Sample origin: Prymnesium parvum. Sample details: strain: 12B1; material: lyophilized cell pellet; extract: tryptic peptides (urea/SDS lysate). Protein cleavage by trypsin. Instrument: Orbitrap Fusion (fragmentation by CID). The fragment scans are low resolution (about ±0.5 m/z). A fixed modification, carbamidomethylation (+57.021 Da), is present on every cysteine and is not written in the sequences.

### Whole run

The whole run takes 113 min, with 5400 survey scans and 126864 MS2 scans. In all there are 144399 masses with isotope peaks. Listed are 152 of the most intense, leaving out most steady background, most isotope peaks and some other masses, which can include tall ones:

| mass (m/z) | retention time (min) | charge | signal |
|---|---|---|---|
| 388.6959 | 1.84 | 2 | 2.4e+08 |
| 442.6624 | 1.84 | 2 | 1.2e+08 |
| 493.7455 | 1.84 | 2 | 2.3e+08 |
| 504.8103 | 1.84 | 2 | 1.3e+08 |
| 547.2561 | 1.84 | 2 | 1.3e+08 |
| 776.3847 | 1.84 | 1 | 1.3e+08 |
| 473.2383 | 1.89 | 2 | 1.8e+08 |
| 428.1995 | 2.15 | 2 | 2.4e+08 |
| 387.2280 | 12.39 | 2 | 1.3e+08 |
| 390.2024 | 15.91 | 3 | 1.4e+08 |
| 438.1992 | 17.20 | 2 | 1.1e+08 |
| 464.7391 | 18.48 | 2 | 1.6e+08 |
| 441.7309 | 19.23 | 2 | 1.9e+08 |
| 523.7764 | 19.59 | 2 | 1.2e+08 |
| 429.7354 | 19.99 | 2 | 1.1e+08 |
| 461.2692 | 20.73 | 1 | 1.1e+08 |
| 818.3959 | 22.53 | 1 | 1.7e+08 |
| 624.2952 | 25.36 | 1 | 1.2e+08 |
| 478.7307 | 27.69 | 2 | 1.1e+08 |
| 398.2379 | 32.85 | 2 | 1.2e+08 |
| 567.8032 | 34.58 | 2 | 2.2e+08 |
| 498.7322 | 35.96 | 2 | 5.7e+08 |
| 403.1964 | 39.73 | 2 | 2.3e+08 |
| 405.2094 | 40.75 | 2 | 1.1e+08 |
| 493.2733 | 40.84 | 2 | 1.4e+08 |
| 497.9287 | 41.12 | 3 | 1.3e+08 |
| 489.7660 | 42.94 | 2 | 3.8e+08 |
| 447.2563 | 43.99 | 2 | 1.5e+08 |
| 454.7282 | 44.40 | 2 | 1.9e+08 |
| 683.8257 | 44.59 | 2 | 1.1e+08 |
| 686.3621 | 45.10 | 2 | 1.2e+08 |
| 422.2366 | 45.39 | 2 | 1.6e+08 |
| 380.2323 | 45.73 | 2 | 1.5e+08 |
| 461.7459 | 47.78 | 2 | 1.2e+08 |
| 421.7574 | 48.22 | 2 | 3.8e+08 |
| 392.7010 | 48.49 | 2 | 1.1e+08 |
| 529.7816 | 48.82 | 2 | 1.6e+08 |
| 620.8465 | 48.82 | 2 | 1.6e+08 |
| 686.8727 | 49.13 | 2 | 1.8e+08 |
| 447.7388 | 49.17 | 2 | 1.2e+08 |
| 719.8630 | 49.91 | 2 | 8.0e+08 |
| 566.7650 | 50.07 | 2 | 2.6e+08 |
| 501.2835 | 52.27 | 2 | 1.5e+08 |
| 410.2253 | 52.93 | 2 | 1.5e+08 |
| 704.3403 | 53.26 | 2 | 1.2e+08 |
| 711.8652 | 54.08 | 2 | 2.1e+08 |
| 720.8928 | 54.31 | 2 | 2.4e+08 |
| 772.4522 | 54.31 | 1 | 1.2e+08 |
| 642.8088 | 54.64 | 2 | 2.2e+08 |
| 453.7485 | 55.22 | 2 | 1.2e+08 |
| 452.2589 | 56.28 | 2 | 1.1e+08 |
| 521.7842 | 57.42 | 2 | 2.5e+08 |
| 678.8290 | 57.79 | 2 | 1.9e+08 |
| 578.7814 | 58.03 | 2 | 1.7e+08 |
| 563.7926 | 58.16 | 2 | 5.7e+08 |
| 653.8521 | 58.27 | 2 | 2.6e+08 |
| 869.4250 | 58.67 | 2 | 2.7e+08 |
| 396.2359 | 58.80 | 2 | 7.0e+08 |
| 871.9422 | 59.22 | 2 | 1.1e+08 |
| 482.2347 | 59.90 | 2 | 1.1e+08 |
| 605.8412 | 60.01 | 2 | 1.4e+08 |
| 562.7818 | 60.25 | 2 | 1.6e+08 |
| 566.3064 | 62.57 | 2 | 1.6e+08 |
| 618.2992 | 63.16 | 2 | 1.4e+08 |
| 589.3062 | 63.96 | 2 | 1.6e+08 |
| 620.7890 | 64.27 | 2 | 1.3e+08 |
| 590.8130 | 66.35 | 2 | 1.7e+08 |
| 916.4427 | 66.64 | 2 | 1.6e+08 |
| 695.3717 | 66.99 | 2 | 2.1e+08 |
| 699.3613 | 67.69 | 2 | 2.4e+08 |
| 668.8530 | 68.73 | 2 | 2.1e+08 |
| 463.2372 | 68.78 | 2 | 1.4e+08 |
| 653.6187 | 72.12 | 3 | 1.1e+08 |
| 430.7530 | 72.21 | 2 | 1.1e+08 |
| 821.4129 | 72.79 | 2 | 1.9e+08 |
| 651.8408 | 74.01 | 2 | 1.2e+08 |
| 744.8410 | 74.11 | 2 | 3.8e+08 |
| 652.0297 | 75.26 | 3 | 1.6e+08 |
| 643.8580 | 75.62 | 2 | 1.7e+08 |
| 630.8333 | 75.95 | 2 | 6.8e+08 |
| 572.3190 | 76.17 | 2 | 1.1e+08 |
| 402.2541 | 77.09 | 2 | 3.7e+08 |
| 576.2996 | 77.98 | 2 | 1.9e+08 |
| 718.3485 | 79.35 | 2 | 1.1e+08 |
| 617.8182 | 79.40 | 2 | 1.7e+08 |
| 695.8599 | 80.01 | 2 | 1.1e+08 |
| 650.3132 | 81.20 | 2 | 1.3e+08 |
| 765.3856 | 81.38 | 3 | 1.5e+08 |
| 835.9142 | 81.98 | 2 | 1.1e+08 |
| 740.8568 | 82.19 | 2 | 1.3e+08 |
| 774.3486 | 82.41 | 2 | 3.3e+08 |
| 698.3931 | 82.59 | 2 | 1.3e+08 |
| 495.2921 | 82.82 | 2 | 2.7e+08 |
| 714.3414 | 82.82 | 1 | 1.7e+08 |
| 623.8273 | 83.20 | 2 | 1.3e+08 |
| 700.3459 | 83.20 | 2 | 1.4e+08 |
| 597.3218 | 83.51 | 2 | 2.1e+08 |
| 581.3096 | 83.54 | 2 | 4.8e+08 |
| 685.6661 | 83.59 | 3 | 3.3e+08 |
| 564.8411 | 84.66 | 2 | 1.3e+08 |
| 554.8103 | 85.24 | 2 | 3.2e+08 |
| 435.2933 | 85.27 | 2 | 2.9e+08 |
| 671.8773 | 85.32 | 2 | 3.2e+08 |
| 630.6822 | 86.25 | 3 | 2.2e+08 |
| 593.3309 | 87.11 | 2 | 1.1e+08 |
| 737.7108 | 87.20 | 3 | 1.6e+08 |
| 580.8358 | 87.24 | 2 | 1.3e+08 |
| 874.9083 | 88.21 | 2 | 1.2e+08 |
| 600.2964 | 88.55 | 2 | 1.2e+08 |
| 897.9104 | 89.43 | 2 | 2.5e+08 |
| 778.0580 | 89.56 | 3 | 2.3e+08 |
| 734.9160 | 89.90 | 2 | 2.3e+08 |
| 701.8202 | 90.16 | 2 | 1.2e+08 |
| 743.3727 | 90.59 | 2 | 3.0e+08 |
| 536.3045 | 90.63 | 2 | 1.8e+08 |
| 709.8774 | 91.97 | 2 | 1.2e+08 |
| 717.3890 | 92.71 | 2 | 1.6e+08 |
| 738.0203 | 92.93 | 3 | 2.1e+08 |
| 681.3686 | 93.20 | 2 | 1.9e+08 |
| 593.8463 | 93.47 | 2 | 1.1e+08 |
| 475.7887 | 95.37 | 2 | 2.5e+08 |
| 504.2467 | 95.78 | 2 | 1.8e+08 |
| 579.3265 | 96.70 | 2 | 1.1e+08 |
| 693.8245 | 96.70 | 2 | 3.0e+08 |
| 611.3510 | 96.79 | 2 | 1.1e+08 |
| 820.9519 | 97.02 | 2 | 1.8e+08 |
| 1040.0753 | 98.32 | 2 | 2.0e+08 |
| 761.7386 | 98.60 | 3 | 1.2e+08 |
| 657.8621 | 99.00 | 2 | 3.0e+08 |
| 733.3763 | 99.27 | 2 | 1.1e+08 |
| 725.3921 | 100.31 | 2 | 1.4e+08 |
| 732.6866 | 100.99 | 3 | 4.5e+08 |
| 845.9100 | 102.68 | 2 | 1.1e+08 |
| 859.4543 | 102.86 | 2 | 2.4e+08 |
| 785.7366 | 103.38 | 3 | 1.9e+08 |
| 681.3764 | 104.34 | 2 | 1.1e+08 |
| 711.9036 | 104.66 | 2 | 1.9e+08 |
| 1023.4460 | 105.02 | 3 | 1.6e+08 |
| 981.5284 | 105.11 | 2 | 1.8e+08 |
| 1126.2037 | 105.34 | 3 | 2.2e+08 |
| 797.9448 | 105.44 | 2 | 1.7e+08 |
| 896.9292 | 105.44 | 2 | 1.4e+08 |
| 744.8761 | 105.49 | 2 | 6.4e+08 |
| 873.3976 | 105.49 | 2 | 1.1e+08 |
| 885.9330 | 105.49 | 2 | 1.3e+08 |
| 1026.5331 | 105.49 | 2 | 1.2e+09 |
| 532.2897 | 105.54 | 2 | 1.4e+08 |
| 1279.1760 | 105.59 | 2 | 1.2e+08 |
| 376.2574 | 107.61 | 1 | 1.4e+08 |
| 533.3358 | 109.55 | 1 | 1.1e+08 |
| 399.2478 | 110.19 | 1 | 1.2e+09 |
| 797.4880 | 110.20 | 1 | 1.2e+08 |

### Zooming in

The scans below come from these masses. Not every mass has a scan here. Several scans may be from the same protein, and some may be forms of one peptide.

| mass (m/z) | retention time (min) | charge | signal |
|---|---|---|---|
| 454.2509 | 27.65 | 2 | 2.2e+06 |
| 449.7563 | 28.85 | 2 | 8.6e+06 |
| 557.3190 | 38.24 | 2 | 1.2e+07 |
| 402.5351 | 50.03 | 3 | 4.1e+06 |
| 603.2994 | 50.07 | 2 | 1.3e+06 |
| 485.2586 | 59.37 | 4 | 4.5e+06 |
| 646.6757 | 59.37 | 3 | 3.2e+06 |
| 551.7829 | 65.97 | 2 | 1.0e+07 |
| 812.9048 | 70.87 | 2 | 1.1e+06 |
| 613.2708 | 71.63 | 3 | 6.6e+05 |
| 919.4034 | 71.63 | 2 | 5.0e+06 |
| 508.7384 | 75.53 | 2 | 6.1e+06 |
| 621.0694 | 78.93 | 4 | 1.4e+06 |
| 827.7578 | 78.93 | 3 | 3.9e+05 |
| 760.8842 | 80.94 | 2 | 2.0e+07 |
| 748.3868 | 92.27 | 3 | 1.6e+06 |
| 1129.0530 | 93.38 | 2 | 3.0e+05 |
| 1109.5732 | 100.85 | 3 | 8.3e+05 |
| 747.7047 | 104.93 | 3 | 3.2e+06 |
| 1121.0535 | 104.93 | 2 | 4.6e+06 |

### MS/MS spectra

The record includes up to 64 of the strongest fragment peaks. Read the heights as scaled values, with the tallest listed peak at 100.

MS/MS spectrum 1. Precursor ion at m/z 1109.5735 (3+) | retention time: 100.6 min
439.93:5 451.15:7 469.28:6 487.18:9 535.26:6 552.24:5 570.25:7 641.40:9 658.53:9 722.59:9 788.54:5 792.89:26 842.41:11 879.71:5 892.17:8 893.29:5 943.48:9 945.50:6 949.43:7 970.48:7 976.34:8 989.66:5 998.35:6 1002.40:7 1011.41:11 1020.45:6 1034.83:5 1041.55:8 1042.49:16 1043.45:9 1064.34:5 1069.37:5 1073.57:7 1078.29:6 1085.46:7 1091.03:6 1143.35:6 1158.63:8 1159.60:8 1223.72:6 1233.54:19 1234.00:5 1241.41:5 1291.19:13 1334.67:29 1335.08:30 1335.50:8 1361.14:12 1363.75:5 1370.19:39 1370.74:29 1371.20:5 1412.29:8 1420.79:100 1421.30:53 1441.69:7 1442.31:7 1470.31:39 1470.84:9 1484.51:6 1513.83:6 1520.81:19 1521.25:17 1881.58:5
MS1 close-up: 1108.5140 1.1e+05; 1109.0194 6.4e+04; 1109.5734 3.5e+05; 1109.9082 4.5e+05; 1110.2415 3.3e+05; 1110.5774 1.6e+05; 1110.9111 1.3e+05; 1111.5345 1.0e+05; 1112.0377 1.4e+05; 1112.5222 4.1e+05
Assigned peaks: [(469.28, "b6-H2O"), (487.18, "b6"), (570.25, "b7-H2O"), (641.40, "b8-H2O"), (658.53, "y12++"), (792.89, "y15++"), (842.41, "y16++"), (892.17, "y17++"), (945.50, "y8"), (976.34, "y19-H2O++ or y19-NH3++"), (1034.83, "y20++"), (1091.03, "y21++"), (1233.54, "y24++"), (1291.19, "y25++"), (1335.08, "y26++"), (1361.14, "y27-H2O++"), (1370.19, "y27++"), (1420.79, "y28++"), (1470.31, "y29++"), (1513.83, "y14"), (1520.81, "y30++")]
Peptide: SAGATVTASDGEVIVEGVVAPTPGSEITKEDVLK (90%)
Source protein: Uncharacterized protein (AB1Y20_011260, A0AB34IPK7)

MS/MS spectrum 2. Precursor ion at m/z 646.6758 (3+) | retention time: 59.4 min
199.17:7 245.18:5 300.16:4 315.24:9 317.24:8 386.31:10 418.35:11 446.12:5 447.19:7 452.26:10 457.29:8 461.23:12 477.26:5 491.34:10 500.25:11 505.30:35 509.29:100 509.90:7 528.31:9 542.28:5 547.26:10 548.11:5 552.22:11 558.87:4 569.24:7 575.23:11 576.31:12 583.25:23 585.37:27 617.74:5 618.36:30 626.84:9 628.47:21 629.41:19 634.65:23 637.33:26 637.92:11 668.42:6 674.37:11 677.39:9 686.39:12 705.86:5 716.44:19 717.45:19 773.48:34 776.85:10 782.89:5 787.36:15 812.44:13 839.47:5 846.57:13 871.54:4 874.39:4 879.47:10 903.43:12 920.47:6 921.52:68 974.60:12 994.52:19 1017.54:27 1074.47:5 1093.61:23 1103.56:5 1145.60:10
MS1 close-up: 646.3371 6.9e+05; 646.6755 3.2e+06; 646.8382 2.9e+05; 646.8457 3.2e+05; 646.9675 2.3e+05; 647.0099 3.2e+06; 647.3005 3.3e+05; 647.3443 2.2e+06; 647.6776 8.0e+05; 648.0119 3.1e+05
Assigned peaks: [(315.24, "y3"), (386.31, "y4"), (418.35, "b11+++"), (457.29, "y5"), (461.23, "b8++ or y10++"), (509.29, "y11++"), (528.31, "y6"), (558.87, "y12++"), (583.25, "b10++"), (585.37, "y7"), (626.84, "b11++"), (677.39, "b12++"), (686.39, "y8"), (717.45, "b6-H2O"), (773.48, "y9"), (776.85, "b15++"), (782.89, "y16++"), (812.44, "b16++"), (839.47, "y17++"), (903.43, "b8-H2O or y10-NH3"), (920.47, "y10"), (921.52, "b8"), (1017.54, "y11")]
Peptide: IFLHHSSVPFSTGAAAPAK (99%)
Source protein: Uncharacterized protein (AB1Y20_011260, A0AB34IPK7)

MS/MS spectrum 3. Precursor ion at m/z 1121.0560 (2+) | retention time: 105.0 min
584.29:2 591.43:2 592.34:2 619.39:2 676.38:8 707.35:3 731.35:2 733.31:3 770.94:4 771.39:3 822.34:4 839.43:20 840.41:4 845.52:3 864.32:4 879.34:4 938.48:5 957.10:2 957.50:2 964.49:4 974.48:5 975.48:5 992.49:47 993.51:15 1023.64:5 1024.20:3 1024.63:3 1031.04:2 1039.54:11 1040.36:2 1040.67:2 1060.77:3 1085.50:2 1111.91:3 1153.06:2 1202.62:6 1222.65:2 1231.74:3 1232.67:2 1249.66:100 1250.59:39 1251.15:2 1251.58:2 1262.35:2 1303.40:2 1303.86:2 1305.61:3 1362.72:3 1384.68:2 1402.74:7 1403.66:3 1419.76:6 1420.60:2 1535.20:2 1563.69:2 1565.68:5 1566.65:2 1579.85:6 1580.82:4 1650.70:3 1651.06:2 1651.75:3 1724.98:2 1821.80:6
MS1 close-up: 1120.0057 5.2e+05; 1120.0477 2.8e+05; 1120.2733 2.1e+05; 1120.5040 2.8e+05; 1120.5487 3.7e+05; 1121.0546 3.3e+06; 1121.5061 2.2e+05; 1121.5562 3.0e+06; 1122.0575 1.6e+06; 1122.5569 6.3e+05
Assigned peaks: [(619.39, "y6"), (676.38, "y7"), (839.43, "y8"), (840.41, "y8 M+1"), (879.34, "b8"), (938.48, "y9"), (964.49, "a9"), (974.48, "b9-H2O"), (975.48, "b9-NH3"), (992.49, "b9"), (993.51, "b9 M+1"), (1039.54, "y10"), (1040.36, "y10 M+1"), (1202.62, "b11"), (1231.74, "y12-H2O"), (1249.66, "y12"), (1250.59, "y12 M+1"), (1362.72, "y13"), (1384.68, "b13-H2O"), (1419.76, "y14"), (1420.60, "y14 M+1"), (1565.68, "b14"), (1566.65, "b14 M+1"), (1579.85, "y15"), (1580.82, "y15 M+1")]
Peptide: FLMQAACGIPLTVYGTGGQTR (99%)
Source protein: NAD-dependent epimerase/dehydratase domain-containing protein (AB1Y20_016626, A0AB34ID10)

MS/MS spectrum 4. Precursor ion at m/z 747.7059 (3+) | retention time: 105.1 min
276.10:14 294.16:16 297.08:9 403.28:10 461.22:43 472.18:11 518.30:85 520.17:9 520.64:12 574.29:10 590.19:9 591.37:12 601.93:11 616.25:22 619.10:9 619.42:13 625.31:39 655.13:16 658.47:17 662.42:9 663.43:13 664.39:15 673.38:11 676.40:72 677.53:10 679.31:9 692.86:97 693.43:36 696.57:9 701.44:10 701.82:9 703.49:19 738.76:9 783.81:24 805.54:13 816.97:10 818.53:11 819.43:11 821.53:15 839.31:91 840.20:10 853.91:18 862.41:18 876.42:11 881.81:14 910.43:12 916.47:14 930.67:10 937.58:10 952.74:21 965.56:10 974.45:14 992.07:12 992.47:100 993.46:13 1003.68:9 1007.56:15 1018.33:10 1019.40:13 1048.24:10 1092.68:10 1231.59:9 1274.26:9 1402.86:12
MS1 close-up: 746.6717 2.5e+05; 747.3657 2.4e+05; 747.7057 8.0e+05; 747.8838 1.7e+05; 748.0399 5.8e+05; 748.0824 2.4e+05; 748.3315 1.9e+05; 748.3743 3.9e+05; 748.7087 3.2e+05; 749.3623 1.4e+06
The same neutral mass as scan 3, in a different charge state and at about the same time. Shared peaks include scan 3's b9, y6, y7 and y8.
Assigned peaks: [(276.10, "y2"), (461.22, "y4"), (518.30, "y5"), (520.64, "y10++"), (574.29, "b5-NH3"), (591.37, "b5"), (601.93, "b11++"), (619.42, "y6"), (625.31, "y12++"), (662.42, "b6"), (676.40, "y7"), (677.53, "y7 M+1"), (692.86, "b13-H2O++"), (783.81, "b14++"), (839.31, "y8"), (840.20, "y8 M+1"), (862.41, "b16++ or b8-NH3"), (974.45, "b9-H2O or b19-H2O++"), (992.47, "b9"), (993.46, "b9 M+1")]
Peptide: FLMQAACGIPLTVYGTGGQTR (99%)
Source protein: NAD-dependent epimerase/dehydratase domain-containing protein (AB1Y20_016626, A0AB34ID10)

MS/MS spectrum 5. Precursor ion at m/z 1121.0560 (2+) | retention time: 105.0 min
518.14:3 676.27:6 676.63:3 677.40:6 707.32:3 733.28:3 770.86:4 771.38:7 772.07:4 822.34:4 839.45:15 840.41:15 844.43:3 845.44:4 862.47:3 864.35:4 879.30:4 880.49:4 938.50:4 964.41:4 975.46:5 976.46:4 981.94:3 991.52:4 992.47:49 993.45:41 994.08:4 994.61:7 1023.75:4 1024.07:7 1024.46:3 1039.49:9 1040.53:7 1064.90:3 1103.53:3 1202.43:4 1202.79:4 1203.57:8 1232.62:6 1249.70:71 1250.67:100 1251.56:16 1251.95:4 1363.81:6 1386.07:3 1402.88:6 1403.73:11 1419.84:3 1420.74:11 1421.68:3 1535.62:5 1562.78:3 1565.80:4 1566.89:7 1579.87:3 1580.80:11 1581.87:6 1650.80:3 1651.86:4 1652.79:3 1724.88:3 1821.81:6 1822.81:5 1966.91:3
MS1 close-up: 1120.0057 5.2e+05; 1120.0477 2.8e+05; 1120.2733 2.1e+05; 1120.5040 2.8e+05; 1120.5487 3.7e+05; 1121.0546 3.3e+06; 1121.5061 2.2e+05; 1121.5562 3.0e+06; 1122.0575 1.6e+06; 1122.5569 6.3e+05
Same precursor as scan 3 and at about the same time. The peaks in common include scan 3's b14, y7, y8, y9, y10, y12, y14 and y15.
Assigned peaks: [(518.14, "y5"), (676.27, "y7"), (822.34, "b7"), (839.45, "y8"), (862.47, "b8-NH3"), (879.30, "b8"), (938.50, "y9"), (964.41, "a9"), (975.46, "b9-NH3"), (992.47, "b9"), (1039.49, "y10"), (1040.53, "y10 M+1"), (1232.62, "y12-NH3"), (1249.70, "y12"), (1419.84, "y14"), (1562.78, "y15-NH3"), (1565.80, "b14"), (1579.87, "y15"), (1650.80, "y16")]
Peptide: FLMQAACGIPLTVYGTGGQTR (99%)
Source protein: NAD-dependent epimerase/dehydratase domain-containing protein (AB1Y20_016626, A0AB34ID10)

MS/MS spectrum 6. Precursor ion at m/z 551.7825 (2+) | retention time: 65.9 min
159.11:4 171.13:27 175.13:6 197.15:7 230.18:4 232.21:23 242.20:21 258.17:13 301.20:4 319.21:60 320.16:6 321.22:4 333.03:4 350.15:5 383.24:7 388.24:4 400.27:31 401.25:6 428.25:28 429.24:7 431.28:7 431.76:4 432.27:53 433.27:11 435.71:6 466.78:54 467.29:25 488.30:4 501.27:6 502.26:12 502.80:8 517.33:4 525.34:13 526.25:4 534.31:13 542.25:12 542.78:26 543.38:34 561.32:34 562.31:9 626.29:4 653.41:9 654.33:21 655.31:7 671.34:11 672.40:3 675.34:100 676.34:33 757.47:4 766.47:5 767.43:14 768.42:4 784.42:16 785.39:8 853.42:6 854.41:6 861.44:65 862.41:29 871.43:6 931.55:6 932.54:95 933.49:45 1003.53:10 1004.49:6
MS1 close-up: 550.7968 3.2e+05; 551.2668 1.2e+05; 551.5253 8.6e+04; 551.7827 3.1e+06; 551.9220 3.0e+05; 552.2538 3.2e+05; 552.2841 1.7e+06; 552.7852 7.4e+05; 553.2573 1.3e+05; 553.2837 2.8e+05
Assigned peaks: [(159.11, "imm(W)"), (171.13, "b2"), (175.13, "y1"), (232.21, "y2"), (242.20, "b3"), (301.20, "y3-H2O"), (319.21, "y3"), (400.27, "a4"), (428.25, "b4"), (429.24, "b4 M+1"), (431.28, "y7++"), (432.27, "y4"), (433.27, "y4 M+1"), (466.78, "y8++"), (502.26, "y9++"), (525.34, "b5-NH3"), (526.25, "b5-NH3 M+1"), (542.25, "b5"), (542.78, "precursor-H2O++"), (561.32, "y5"), (562.31, "y5 M+1"), (653.41, "b6-H2O"), (654.33, "b6-NH3"), (655.31, "b6-NH3 M+1"), (671.34, "b6"), (672.40, "b6 M+1"), (675.34, "y6"), (676.34, "y6 M+1"), (766.47, "b7-H2O"), (767.43, "b7-NH3"), (768.42, "b7-NH3 M+1"), (784.42, "b7"), (785.39, "b7 M+1"), (853.42, "b8-H2O"), (861.44, "y7"), (862.41, "y7 M+1"), (871.43, "b8"), (932.54, "y8"), (933.49, "y8 M+1"), (1003.53, "y9"), (1004.49, "y9 M+1")]
Peptide: VAAWNELSGR (99%)
Source protein: NAD-dependent epimerase/dehydratase domain-containing protein (AB1Y20_016626, A0AB34ID10)

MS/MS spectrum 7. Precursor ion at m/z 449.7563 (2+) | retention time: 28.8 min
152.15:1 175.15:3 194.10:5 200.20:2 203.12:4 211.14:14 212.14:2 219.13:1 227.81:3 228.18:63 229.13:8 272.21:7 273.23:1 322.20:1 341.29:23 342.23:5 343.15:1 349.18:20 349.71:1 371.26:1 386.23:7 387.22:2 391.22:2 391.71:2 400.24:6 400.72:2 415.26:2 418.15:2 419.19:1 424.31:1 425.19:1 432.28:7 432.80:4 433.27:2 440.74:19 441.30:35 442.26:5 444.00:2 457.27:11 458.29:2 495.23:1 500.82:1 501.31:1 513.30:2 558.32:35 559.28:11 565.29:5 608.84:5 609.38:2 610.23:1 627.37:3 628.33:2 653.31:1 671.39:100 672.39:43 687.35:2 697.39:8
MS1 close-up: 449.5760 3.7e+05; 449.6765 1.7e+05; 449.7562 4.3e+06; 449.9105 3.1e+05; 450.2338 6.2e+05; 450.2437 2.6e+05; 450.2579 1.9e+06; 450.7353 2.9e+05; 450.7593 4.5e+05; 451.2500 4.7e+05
Assigned peaks: [(175.15, "y1"), (211.14, "b2-NH3"), (228.18, "b2"), (272.21, "y2"), (341.29, "b3"), (386.23, "y3"), (387.22, "y3 M+1"), (400.24, "y7++"), (440.74, "precursor-H2O++"), (442.26, "b4"), (457.27, "y4"), (458.29, "y4 M+1"), (513.30, "b5"), (558.32, "y5"), (559.28, "y5 M+1"), (627.37, "b6"), (628.33, "b6 M+1"), (671.39, "y6"), (672.39, "y6 M+1")]
Peptide: VQLTANPR (99%)
Source protein: NAD-dependent epimerase/dehydratase domain-containing protein (AB1Y20_016626, A0AB34ID10)

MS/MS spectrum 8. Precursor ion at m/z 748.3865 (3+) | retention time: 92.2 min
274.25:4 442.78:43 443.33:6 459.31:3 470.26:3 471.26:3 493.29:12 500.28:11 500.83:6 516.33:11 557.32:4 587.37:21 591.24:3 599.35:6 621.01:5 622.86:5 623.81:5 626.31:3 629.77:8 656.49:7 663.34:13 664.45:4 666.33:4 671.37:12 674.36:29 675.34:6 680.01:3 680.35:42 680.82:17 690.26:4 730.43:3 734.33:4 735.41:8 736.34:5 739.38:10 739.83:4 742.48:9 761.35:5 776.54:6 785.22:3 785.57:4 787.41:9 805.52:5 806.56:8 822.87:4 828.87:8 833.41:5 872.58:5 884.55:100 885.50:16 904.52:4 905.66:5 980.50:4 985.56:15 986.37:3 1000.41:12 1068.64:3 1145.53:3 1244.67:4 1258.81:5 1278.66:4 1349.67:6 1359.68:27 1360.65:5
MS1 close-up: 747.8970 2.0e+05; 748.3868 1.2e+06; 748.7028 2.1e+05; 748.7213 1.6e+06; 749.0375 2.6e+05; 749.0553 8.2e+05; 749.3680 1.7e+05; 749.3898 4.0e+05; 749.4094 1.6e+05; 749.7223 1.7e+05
Assigned peaks: [(274.25, "y2"), (442.78, "y8++"), (470.26, "b4"), (493.29, "y9++"), (500.28, "y4"), (587.37, "y5"), (599.35, "b5"), (629.77, "b11++"), (671.37, "b12-H2O++"), (674.36, "y6"), (675.34, "y6 M+1"), (680.35, "b12++"), (742.48, "precursor-H2O+++"), (785.57, "b14++"), (787.41, "y7"), (822.87, "y15++"), (828.87, "b15++"), (872.58, "b16++"), (884.55, "y8"), (885.50, "y8 M+1"), (985.56, "y9"), (986.37, "y9 M+1"), (1145.53, "b10"), (1359.68, "b12"), (1360.65, "b12 M+1")]
Peptide: KIDLELGCESLTPISSPEVR (99%)
Source protein: NAD-dependent epimerase/dehydratase domain-containing protein (AB1Y20_016626, A0AB34ID10)

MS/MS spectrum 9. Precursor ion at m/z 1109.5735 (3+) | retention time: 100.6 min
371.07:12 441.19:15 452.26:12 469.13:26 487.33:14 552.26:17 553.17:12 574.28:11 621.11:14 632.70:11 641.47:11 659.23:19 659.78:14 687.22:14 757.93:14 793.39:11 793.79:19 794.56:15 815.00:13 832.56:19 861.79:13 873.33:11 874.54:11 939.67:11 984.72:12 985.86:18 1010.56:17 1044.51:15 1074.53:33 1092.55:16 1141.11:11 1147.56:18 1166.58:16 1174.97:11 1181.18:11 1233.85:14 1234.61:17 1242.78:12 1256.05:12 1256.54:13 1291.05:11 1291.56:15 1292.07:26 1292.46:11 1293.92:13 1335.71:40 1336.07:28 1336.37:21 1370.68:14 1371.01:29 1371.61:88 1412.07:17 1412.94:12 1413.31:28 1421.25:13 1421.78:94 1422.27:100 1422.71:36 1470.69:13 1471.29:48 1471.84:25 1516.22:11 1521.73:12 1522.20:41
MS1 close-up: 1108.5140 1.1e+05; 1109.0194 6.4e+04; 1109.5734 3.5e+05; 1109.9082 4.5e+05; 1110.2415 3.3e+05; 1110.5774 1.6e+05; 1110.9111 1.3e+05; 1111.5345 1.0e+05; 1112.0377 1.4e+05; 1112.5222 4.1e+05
The same precursor as scan 1 and at about the same time. Recurring here: that scan's b6, y24++, y25++ and y27++.
Assigned peaks: [(469.13, "b6-H2O"), (487.33, "b6"), (659.23, "b8"), (832.56, "y7"), (1074.53, "y9"), (1141.11, "y22++"), (1233.85, "y24++"), (1291.56, "y25++"), (1370.68, "y27++"), (1470.69, "y29++ or b16-NH3")]
Peptide: SAGATVTASDGEVIVEGVVAPTPGSEITKEDVLK (90%)
Source protein: Uncharacterized protein (AB1Y20_011260, A0AB34IPK7)

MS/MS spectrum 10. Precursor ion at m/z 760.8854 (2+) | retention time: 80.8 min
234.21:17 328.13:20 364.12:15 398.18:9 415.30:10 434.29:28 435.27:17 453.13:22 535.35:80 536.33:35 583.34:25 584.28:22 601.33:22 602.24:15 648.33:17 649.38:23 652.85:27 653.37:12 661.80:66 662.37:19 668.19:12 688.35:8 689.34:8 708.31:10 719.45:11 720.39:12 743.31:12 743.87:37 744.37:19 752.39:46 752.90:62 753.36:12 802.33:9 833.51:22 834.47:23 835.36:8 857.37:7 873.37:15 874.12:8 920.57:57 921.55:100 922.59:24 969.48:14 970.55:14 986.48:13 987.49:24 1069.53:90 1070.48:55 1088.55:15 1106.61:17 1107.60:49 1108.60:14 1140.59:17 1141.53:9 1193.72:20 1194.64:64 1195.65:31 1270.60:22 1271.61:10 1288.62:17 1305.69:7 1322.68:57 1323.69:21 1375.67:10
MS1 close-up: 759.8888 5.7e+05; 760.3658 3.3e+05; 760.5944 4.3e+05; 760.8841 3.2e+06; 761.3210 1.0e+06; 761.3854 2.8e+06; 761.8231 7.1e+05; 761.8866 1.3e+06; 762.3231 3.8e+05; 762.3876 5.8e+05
Assigned peaks: [(234.21, "y2"), (328.13, "b3"), (398.18, "b4-NH3"), (415.30, "b4"), (434.29, "y4"), (535.35, "y5"), (536.33, "y5 M+1"), (583.34, "b5-H2O"), (601.33, "b5"), (648.33, "y6"), (661.80, "y12++"), (688.35, "b6"), (719.45, "y7"), (802.33, "b7"), (833.51, "y8"), (873.37, "b8"), (920.57, "y9"), (969.48, "b9-NH3"), (986.48, "b9"), (1069.53, "b10-H2O"), (1070.48, "b10-H2O M+1"), (1106.61, "y10"), (1193.72, "y11"), (1270.60, "b12-NH3"), (1271.61, "b12-NH3 M+1")]
Peptide: AQQSWSNAITSISK (99%)
Source protein: Uncharacterized protein (AB1Y20_011260, A0AB34IPK7)

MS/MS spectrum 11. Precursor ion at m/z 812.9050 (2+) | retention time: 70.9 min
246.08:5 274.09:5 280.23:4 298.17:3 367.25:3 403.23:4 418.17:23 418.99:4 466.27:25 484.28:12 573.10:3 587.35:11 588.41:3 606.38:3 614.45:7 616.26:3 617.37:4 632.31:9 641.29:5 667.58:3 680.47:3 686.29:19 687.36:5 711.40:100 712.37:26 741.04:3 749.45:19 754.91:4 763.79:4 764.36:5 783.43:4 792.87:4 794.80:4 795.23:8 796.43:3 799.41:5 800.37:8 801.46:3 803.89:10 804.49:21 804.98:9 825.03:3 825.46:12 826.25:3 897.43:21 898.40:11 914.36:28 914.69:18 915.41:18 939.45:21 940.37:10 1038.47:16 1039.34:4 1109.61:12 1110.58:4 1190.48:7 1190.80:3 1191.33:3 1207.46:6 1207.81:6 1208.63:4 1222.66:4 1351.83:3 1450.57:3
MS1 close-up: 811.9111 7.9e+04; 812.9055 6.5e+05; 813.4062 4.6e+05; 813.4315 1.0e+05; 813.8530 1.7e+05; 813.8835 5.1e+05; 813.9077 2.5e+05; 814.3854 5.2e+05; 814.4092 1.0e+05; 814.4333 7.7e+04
Assigned peaks: [(246.08, "a2"), (274.09, "b2"), (403.23, "b3"), (418.17, "y4"), (418.99, "y4 M+1"), (587.35, "b5"), (588.41, "b5 M+1"), (614.45, "y6"), (686.29, "b6"), (687.36, "b6 M+1"), (711.40, "y7"), (712.37, "y7 M+1"), (783.43, "b7-NH3"), (800.37, "b7"), (801.46, "b7 M+1"), (803.89, "precursor-H2O++"), (825.46, "y8"), (897.43, "b8-NH3"), (898.40, "b8-NH3 M+1"), (914.36, "b8"), (939.45, "y9"), (940.37, "y9 M+1"), (1038.47, "y10"), (1039.34, "y10 M+1"), (1109.61, "y11"), (1110.58, "y11 M+1"), (1190.48, "b11-NH3"), (1207.46, "b11"), (1222.66, "y12"), (1351.83, "y13"), (1450.57, "b14")]
Peptide: CIELAVNNPPVGGER (99%)
Source protein: NAD-dependent epimerase/dehydratase domain-containing protein (AB1Y20_016626, A0AB34ID10)

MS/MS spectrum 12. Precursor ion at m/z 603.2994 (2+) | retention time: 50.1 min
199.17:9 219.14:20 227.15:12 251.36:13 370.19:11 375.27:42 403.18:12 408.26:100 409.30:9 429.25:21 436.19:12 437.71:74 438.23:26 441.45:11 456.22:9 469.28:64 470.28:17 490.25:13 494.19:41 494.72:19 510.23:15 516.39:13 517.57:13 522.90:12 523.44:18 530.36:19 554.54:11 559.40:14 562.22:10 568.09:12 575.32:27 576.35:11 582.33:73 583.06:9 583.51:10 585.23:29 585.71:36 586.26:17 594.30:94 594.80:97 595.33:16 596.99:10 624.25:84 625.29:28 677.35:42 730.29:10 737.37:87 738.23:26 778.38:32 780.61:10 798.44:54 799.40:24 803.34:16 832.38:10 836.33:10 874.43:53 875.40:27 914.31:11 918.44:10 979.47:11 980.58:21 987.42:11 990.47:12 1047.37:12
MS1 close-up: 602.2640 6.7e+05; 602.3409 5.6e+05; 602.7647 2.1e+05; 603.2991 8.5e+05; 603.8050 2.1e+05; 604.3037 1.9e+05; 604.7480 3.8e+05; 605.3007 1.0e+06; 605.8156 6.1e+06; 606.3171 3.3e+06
Assigned peaks: [(219.14, "b2"), (408.26, "y3"), (409.30, "y3 M+1"), (437.71, "y7++"), (469.28, "b4"), (470.28, "b4 M+1"), (494.19, "y8++"), (582.33, "b5"), (594.30, "precursor-H2O++"), (624.25, "y5"), (625.29, "y5 M+1"), (737.37, "y6"), (738.23, "y6 M+1"), (798.44, "b7"), (799.40, "b7 M+1"), (874.43, "y7"), (875.40, "y7 M+1"), (987.42, "y8")]
Peptide: AFIHITDTCK (99%)
Source protein: NAD-dependent epimerase/dehydratase domain-containing protein (AB1Y20_016626, A0AB34ID10)

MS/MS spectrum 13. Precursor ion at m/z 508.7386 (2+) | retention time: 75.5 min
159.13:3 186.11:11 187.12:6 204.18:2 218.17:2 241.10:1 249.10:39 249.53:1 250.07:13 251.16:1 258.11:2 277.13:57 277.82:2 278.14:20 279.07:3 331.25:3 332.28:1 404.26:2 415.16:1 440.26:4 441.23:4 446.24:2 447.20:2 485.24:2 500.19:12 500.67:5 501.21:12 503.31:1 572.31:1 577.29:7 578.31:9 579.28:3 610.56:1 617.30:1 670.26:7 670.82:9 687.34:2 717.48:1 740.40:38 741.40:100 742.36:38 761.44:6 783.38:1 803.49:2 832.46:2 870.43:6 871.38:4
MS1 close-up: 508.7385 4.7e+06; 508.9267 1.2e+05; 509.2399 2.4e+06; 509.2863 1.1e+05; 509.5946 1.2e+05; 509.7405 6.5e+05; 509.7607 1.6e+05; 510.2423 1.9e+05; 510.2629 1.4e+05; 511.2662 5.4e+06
Assigned peaks: [(218.17, "y2"), (249.10, "a2"), (277.13, "b2"), (331.25, "y3"), (440.26, "b3"), (446.24, "y4"), (577.29, "y5"), (740.40, "y6"), (870.43, "b7")]
Peptide: FEYMDIAK (99%)
Source protein: NAD-dependent epimerase/dehydratase domain-containing protein (AB1Y20_016626, A0AB34ID10)

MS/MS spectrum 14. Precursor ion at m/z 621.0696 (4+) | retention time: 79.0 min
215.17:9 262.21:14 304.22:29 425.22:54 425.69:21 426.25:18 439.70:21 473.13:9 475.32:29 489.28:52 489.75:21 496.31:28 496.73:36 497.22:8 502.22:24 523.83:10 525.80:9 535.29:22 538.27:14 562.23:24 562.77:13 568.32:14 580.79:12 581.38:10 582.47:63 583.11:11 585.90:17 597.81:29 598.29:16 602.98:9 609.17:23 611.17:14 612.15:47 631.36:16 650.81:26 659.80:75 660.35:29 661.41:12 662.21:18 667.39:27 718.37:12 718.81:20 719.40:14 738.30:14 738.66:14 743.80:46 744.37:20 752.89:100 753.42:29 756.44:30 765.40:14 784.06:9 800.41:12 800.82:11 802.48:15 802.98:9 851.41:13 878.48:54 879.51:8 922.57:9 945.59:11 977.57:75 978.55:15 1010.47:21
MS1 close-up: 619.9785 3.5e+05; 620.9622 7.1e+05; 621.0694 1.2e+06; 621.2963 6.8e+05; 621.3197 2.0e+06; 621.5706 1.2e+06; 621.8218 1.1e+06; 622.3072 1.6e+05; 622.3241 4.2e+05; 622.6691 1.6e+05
Assigned peaks: [(215.17, "b2"), (304.22, "y2"), (425.22, "b4-H2O or y7++"), (489.28, "b9++"), (562.23, "b5-H2O"), (582.47, "b10++"), (611.17, "b11++"), (631.36, "y11++"), (659.80, "y12++"), (752.89, "y13++"), (765.40, "b7"), (802.48, "y14++"), (878.48, "b8"), (879.51, "b8 M+1"), (945.59, "y8"), (977.57, "b9"), (978.55, "b9 M+1")]
Peptide: ITDLHQGIVWGTNTPLTSKDER (99%)
Source protein: NAD-dependent epimerase/dehydratase domain-containing protein (AB1Y20_016626, A0AB34ID10)

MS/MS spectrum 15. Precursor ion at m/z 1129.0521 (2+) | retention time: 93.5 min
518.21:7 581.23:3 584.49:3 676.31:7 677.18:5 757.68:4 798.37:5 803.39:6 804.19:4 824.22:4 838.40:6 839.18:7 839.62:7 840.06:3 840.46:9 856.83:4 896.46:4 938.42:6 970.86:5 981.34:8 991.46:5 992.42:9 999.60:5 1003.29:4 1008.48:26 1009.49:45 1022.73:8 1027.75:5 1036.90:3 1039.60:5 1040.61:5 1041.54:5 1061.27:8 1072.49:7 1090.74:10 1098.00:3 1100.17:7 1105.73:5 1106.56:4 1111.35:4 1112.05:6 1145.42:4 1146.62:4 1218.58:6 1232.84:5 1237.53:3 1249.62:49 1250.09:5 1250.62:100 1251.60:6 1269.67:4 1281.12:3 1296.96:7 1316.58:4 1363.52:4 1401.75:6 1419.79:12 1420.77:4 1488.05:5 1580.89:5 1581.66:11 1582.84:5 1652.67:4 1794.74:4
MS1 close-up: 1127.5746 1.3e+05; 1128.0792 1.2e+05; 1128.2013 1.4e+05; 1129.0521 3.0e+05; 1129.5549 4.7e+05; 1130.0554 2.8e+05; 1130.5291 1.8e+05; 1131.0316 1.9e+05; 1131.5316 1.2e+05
Against scan 3, this peptide measures about 15.99 Da heavier. Recurring here: scan 3's y7, y9, y10, y12 and y14. Moved by the same mass: scan 3's b9 to 1008.48, b11 to 1218.58, b14 to 1581.66.
Assigned peaks: [(676.31, "y7"), (838.40, "b7"), (938.42, "y9"), (991.46, "b9-NH3"), (1008.48, "b9"), (1039.60, "y10"), (1218.58, "b11"), (1249.62, "y12"), (1419.79, "y14"), (1420.77, "y14 M+1"), (1581.66, "b14"), (1582.84, "b14 M+1")]
Peptide: FLM[+15.9949]QAACGIPLTVYGTGGQTR (90%)
Source protein: NAD-dependent epimerase/dehydratase domain-containing protein (AB1Y20_016626, A0AB34ID10)

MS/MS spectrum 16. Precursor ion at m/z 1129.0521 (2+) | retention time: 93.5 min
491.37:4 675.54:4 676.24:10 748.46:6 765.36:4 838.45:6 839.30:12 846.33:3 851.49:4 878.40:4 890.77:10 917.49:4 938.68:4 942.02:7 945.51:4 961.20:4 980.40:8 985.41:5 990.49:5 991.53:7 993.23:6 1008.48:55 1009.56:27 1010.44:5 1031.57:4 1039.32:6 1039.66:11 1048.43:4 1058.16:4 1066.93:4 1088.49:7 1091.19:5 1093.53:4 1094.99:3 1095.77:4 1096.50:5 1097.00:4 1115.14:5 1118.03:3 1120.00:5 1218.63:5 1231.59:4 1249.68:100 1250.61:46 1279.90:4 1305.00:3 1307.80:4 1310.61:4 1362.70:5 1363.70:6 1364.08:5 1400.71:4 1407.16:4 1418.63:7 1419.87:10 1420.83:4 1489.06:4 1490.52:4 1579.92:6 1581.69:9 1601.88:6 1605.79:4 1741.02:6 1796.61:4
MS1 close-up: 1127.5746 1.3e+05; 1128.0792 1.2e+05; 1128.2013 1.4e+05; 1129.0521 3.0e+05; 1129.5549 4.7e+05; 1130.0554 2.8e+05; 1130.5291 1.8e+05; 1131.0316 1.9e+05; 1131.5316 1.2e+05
The same precursor as scan 15 and at about the same time. The peaks in common include scan 15's b9, b11, b14, y7, y9, y10, y12 and y14.
Assigned peaks: [(676.24, "y7"), (838.45, "b7"), (839.30, "y8"), (878.40, "b8-NH3"), (938.68, "y9"), (980.40, "a9"), (990.49, "b9-H2O"), (991.53, "b9-NH3"), (1008.48, "b9"), (1009.56, "b9 M+1"), (1039.66, "y10"), (1088.49, "b10-NH3"), (1218.63, "b11"), (1231.59, "y12-H2O"), (1249.68, "y12"), (1250.61, "y12 M+1"), (1362.70, "y13"), (1400.71, "b13-H2O"), (1418.63, "b13"), (1419.87, "y14"), (1420.83, "y14 M+1"), (1579.92, "y15"), (1581.69, "b14")]
Peptide: FLM[+15.9949]QAACGIPLTVYGTGGQTR (90%)
Source protein: NAD-dependent epimerase/dehydratase domain-containing protein (AB1Y20_016626, A0AB34ID10)

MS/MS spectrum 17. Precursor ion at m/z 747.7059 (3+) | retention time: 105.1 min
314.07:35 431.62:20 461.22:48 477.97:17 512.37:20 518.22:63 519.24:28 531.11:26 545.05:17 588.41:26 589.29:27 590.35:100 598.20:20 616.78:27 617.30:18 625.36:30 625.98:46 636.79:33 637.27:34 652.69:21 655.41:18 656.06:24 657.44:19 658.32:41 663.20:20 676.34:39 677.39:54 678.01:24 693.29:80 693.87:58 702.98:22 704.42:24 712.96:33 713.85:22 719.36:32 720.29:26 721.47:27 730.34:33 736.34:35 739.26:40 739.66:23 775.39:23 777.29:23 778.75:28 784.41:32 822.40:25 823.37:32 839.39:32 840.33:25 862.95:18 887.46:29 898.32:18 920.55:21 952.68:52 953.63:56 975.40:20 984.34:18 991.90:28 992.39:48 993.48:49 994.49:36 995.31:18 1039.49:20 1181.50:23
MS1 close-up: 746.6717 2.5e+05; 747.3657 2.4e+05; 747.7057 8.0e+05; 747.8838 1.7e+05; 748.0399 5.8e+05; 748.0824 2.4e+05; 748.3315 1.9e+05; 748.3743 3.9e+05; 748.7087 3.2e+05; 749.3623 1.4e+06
Same precursor as scan 4 and at about the same time. The peaks in common include scan 4's b9, y4, y5, y7, y8 and y12++.
Assigned peaks: [(461.22, "y4"), (518.22, "y5"), (519.24, "y5 M+1"), (625.36, "y12++"), (676.34, "y7"), (822.40, "b7 or y8-NH3"), (839.39, "y8"), (975.40, "b9-NH3"), (992.39, "b9"), (1039.49, "y10")]
Peptide: FLMQAACGIPLTVYGTGGQTR (90%)
Source protein: NAD-dependent epimerase/dehydratase domain-containing protein (AB1Y20_016626, A0AB34ID10)

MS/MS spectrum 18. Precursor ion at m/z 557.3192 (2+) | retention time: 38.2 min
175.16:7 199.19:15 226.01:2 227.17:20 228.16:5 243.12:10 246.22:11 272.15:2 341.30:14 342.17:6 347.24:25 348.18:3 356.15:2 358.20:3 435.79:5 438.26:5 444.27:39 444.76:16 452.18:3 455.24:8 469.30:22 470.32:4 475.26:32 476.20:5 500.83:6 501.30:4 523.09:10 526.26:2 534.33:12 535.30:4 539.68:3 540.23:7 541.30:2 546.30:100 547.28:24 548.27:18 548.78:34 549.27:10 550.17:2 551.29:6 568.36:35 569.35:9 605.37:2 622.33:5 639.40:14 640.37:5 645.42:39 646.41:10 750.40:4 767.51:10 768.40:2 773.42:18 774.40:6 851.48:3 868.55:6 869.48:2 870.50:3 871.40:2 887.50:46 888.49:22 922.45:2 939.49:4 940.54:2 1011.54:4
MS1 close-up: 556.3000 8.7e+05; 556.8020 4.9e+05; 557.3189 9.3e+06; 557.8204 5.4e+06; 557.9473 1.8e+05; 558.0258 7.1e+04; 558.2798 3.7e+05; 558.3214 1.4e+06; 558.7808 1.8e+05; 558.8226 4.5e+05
Assigned peaks: [(175.16, "y1"), (199.19, "a2"), (227.17, "b2"), (246.22, "y2"), (341.30, "b3"), (347.24, "y3"), (444.27, "y8++"), (452.18, "b4-NH3"), (469.30, "b4"), (470.32, "b4 M+1"), (475.26, "y4"), (476.20, "y4 M+1"), (500.83, "y9++"), (546.30, "y5"), (547.28, "y5 M+1"), (551.29, "b5-NH3"), (568.36, "b5"), (569.35, "b5 M+1"), (622.33, "b6-NH3"), (639.40, "b6"), (640.37, "b6 M+1"), (645.42, "y6"), (646.41, "y6 M+1"), (750.40, "b7-NH3"), (767.51, "b7"), (768.40, "b7 M+1"), (773.42, "y7"), (774.40, "y7 M+1"), (851.48, "b8-NH3"), (868.55, "b8"), (870.50, "y8-NH3"), (871.40, "y8-NH3 M+1"), (887.50, "y8"), (888.49, "y8 M+1"), (922.45, "b9-NH3"), (939.49, "b9"), (940.54, "b9 M+1")]
Peptide: ILNQVAQTAR (99%)
Source protein: NAD-dependent epimerase/dehydratase domain-containing protein (AB1Y20_016626, A0AB34ID10)

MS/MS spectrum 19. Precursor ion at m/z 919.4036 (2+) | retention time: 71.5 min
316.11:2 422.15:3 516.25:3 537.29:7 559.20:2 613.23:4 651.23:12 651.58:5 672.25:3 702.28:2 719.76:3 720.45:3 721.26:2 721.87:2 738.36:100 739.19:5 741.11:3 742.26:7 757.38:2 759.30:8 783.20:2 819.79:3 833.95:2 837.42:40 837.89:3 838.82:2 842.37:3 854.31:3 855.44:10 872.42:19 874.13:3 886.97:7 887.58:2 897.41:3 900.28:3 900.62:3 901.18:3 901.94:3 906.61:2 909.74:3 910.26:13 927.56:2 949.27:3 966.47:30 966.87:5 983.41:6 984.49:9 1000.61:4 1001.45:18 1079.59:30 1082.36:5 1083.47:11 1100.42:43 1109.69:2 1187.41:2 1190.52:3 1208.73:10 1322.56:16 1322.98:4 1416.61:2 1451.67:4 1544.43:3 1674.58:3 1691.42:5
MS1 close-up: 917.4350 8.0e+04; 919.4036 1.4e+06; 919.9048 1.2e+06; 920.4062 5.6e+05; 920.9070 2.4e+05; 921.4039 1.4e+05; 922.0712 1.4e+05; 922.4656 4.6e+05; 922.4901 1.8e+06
Assigned peaks: [(316.11, "b3"), (422.15, "y3"), (516.25, "b5"), (537.29, "y4"), (613.23, "b6-NH3"), (651.23, "y5"), (720.45, "y6-H2O"), (738.36, "y6"), (739.19, "y6 M+1"), (742.26, "b7-NH3"), (759.30, "b7"), (837.42, "y7"), (854.31, "b8-H2O"), (855.44, "b8-NH3"), (872.42, "b8"), (910.26, "precursor-H2O++"), (966.47, "y8"), (983.41, "b9-H2O"), (984.49, "b9-NH3"), (1001.45, "b9"), (1079.59, "y9"), (1082.36, "b10-H2O"), (1083.47, "b10-NH3"), (1100.42, "b10"), (1187.41, "b11"), (1190.52, "y10-H2O"), (1208.73, "y10"), (1322.56, "y11"), (1416.61, "b13"), (1451.67, "y12"), (1674.58, "b15-NH3")]
Peptide: AEDAENELEVSNDQFK (99%)
Source protein: NAD-dependent epimerase/dehydratase domain-containing protein (AB1Y20_016626, A0AB34ID10)

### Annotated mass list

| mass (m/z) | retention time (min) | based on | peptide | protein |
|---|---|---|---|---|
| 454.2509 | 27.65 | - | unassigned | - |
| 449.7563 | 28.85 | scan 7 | VQLTANPR | NAD-dependent epimerase/dehydratase domain-containing protein (A0AB34ID10) |
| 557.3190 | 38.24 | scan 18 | ILNQVAQTAR | NAD-dependent epimerase/dehydratase domain-containing protein (A0AB34ID10) |
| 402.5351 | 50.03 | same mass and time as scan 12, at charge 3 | AFIHITDTCK | NAD-dependent epimerase/dehydratase domain-containing protein (A0AB34ID10) |
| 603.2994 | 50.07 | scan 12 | AFIHITDTCK | NAD-dependent epimerase/dehydratase domain-containing protein (A0AB34ID10) |
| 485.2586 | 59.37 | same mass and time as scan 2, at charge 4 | IFLHHSSVPFSTGAAAPAK | Uncharacterized protein (A0AB34IPK7) |
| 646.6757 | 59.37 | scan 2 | IFLHHSSVPFSTGAAAPAK | Uncharacterized protein (A0AB34IPK7) |
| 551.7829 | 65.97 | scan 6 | VAAWNELSGR | NAD-dependent epimerase/dehydratase domain-containing protein (A0AB34ID10) |
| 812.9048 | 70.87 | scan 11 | CIELAVNNPPVGGER | NAD-dependent epimerase/dehydratase domain-containing protein (A0AB34ID10) |
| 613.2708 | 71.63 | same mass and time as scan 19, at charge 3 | AEDAENELEVSNDQFK | NAD-dependent epimerase/dehydratase domain-containing protein (A0AB34ID10) |
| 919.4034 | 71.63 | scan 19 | AEDAENELEVSNDQFK | NAD-dependent epimerase/dehydratase domain-containing protein (A0AB34ID10) |
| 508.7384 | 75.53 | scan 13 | FEYMDIAK | NAD-dependent epimerase/dehydratase domain-containing protein (A0AB34ID10) |
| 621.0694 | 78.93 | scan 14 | ITDLHQGIVWGTNTPLTSKDER | NAD-dependent epimerase/dehydratase domain-containing protein (A0AB34ID10) |
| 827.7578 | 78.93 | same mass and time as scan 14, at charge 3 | ITDLHQGIVWGTNTPLTSKDER | NAD-dependent epimerase/dehydratase domain-containing protein (A0AB34ID10) |
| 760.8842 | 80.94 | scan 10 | AQQSWSNAITSISK | Uncharacterized protein (A0AB34IPK7) |
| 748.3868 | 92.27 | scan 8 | KIDLELGCESLTPISSPEVR | NAD-dependent epimerase/dehydratase domain-containing protein (A0AB34ID10) |
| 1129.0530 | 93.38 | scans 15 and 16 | FLM[+15.9949]QAACGIPLTVYGTGGQTR | NAD-dependent epimerase/dehydratase domain-containing protein (A0AB34ID10) |
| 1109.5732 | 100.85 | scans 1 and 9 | SAGATVTASDGEVIVEGVVAPTPGSEITKEDVLK | Uncharacterized protein (A0AB34IPK7) |
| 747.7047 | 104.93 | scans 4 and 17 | FLMQAACGIPLTVYGTGGQTR | NAD-dependent epimerase/dehydratase domain-containing protein (A0AB34ID10) |
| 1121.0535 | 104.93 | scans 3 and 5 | FLMQAACGIPLTVYGTGGQTR | NAD-dependent epimerase/dehydratase domain-containing protein (A0AB34ID10) |

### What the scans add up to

- Scans 1, 2, 9 and 10: 3 peptides of Uncharacterized protein (AB1Y20_011260, A0AB34IPK7). These scans cover residues 94-141 and 267-285 of its 296 residues.
- Scans 3, 4, 5, 6, 7, 8, 11, 12, 13, 14, 15, 16, 17, 18 and 19: 10 peptides of NAD-dependent epimerase/dehydratase domain-containing protein (AB1Y20_016626, A0AB34ID10). These scans cover residues 87-116, 120-127, 257-278, 296-341, 344-353 and 369-392 of its 454 residues.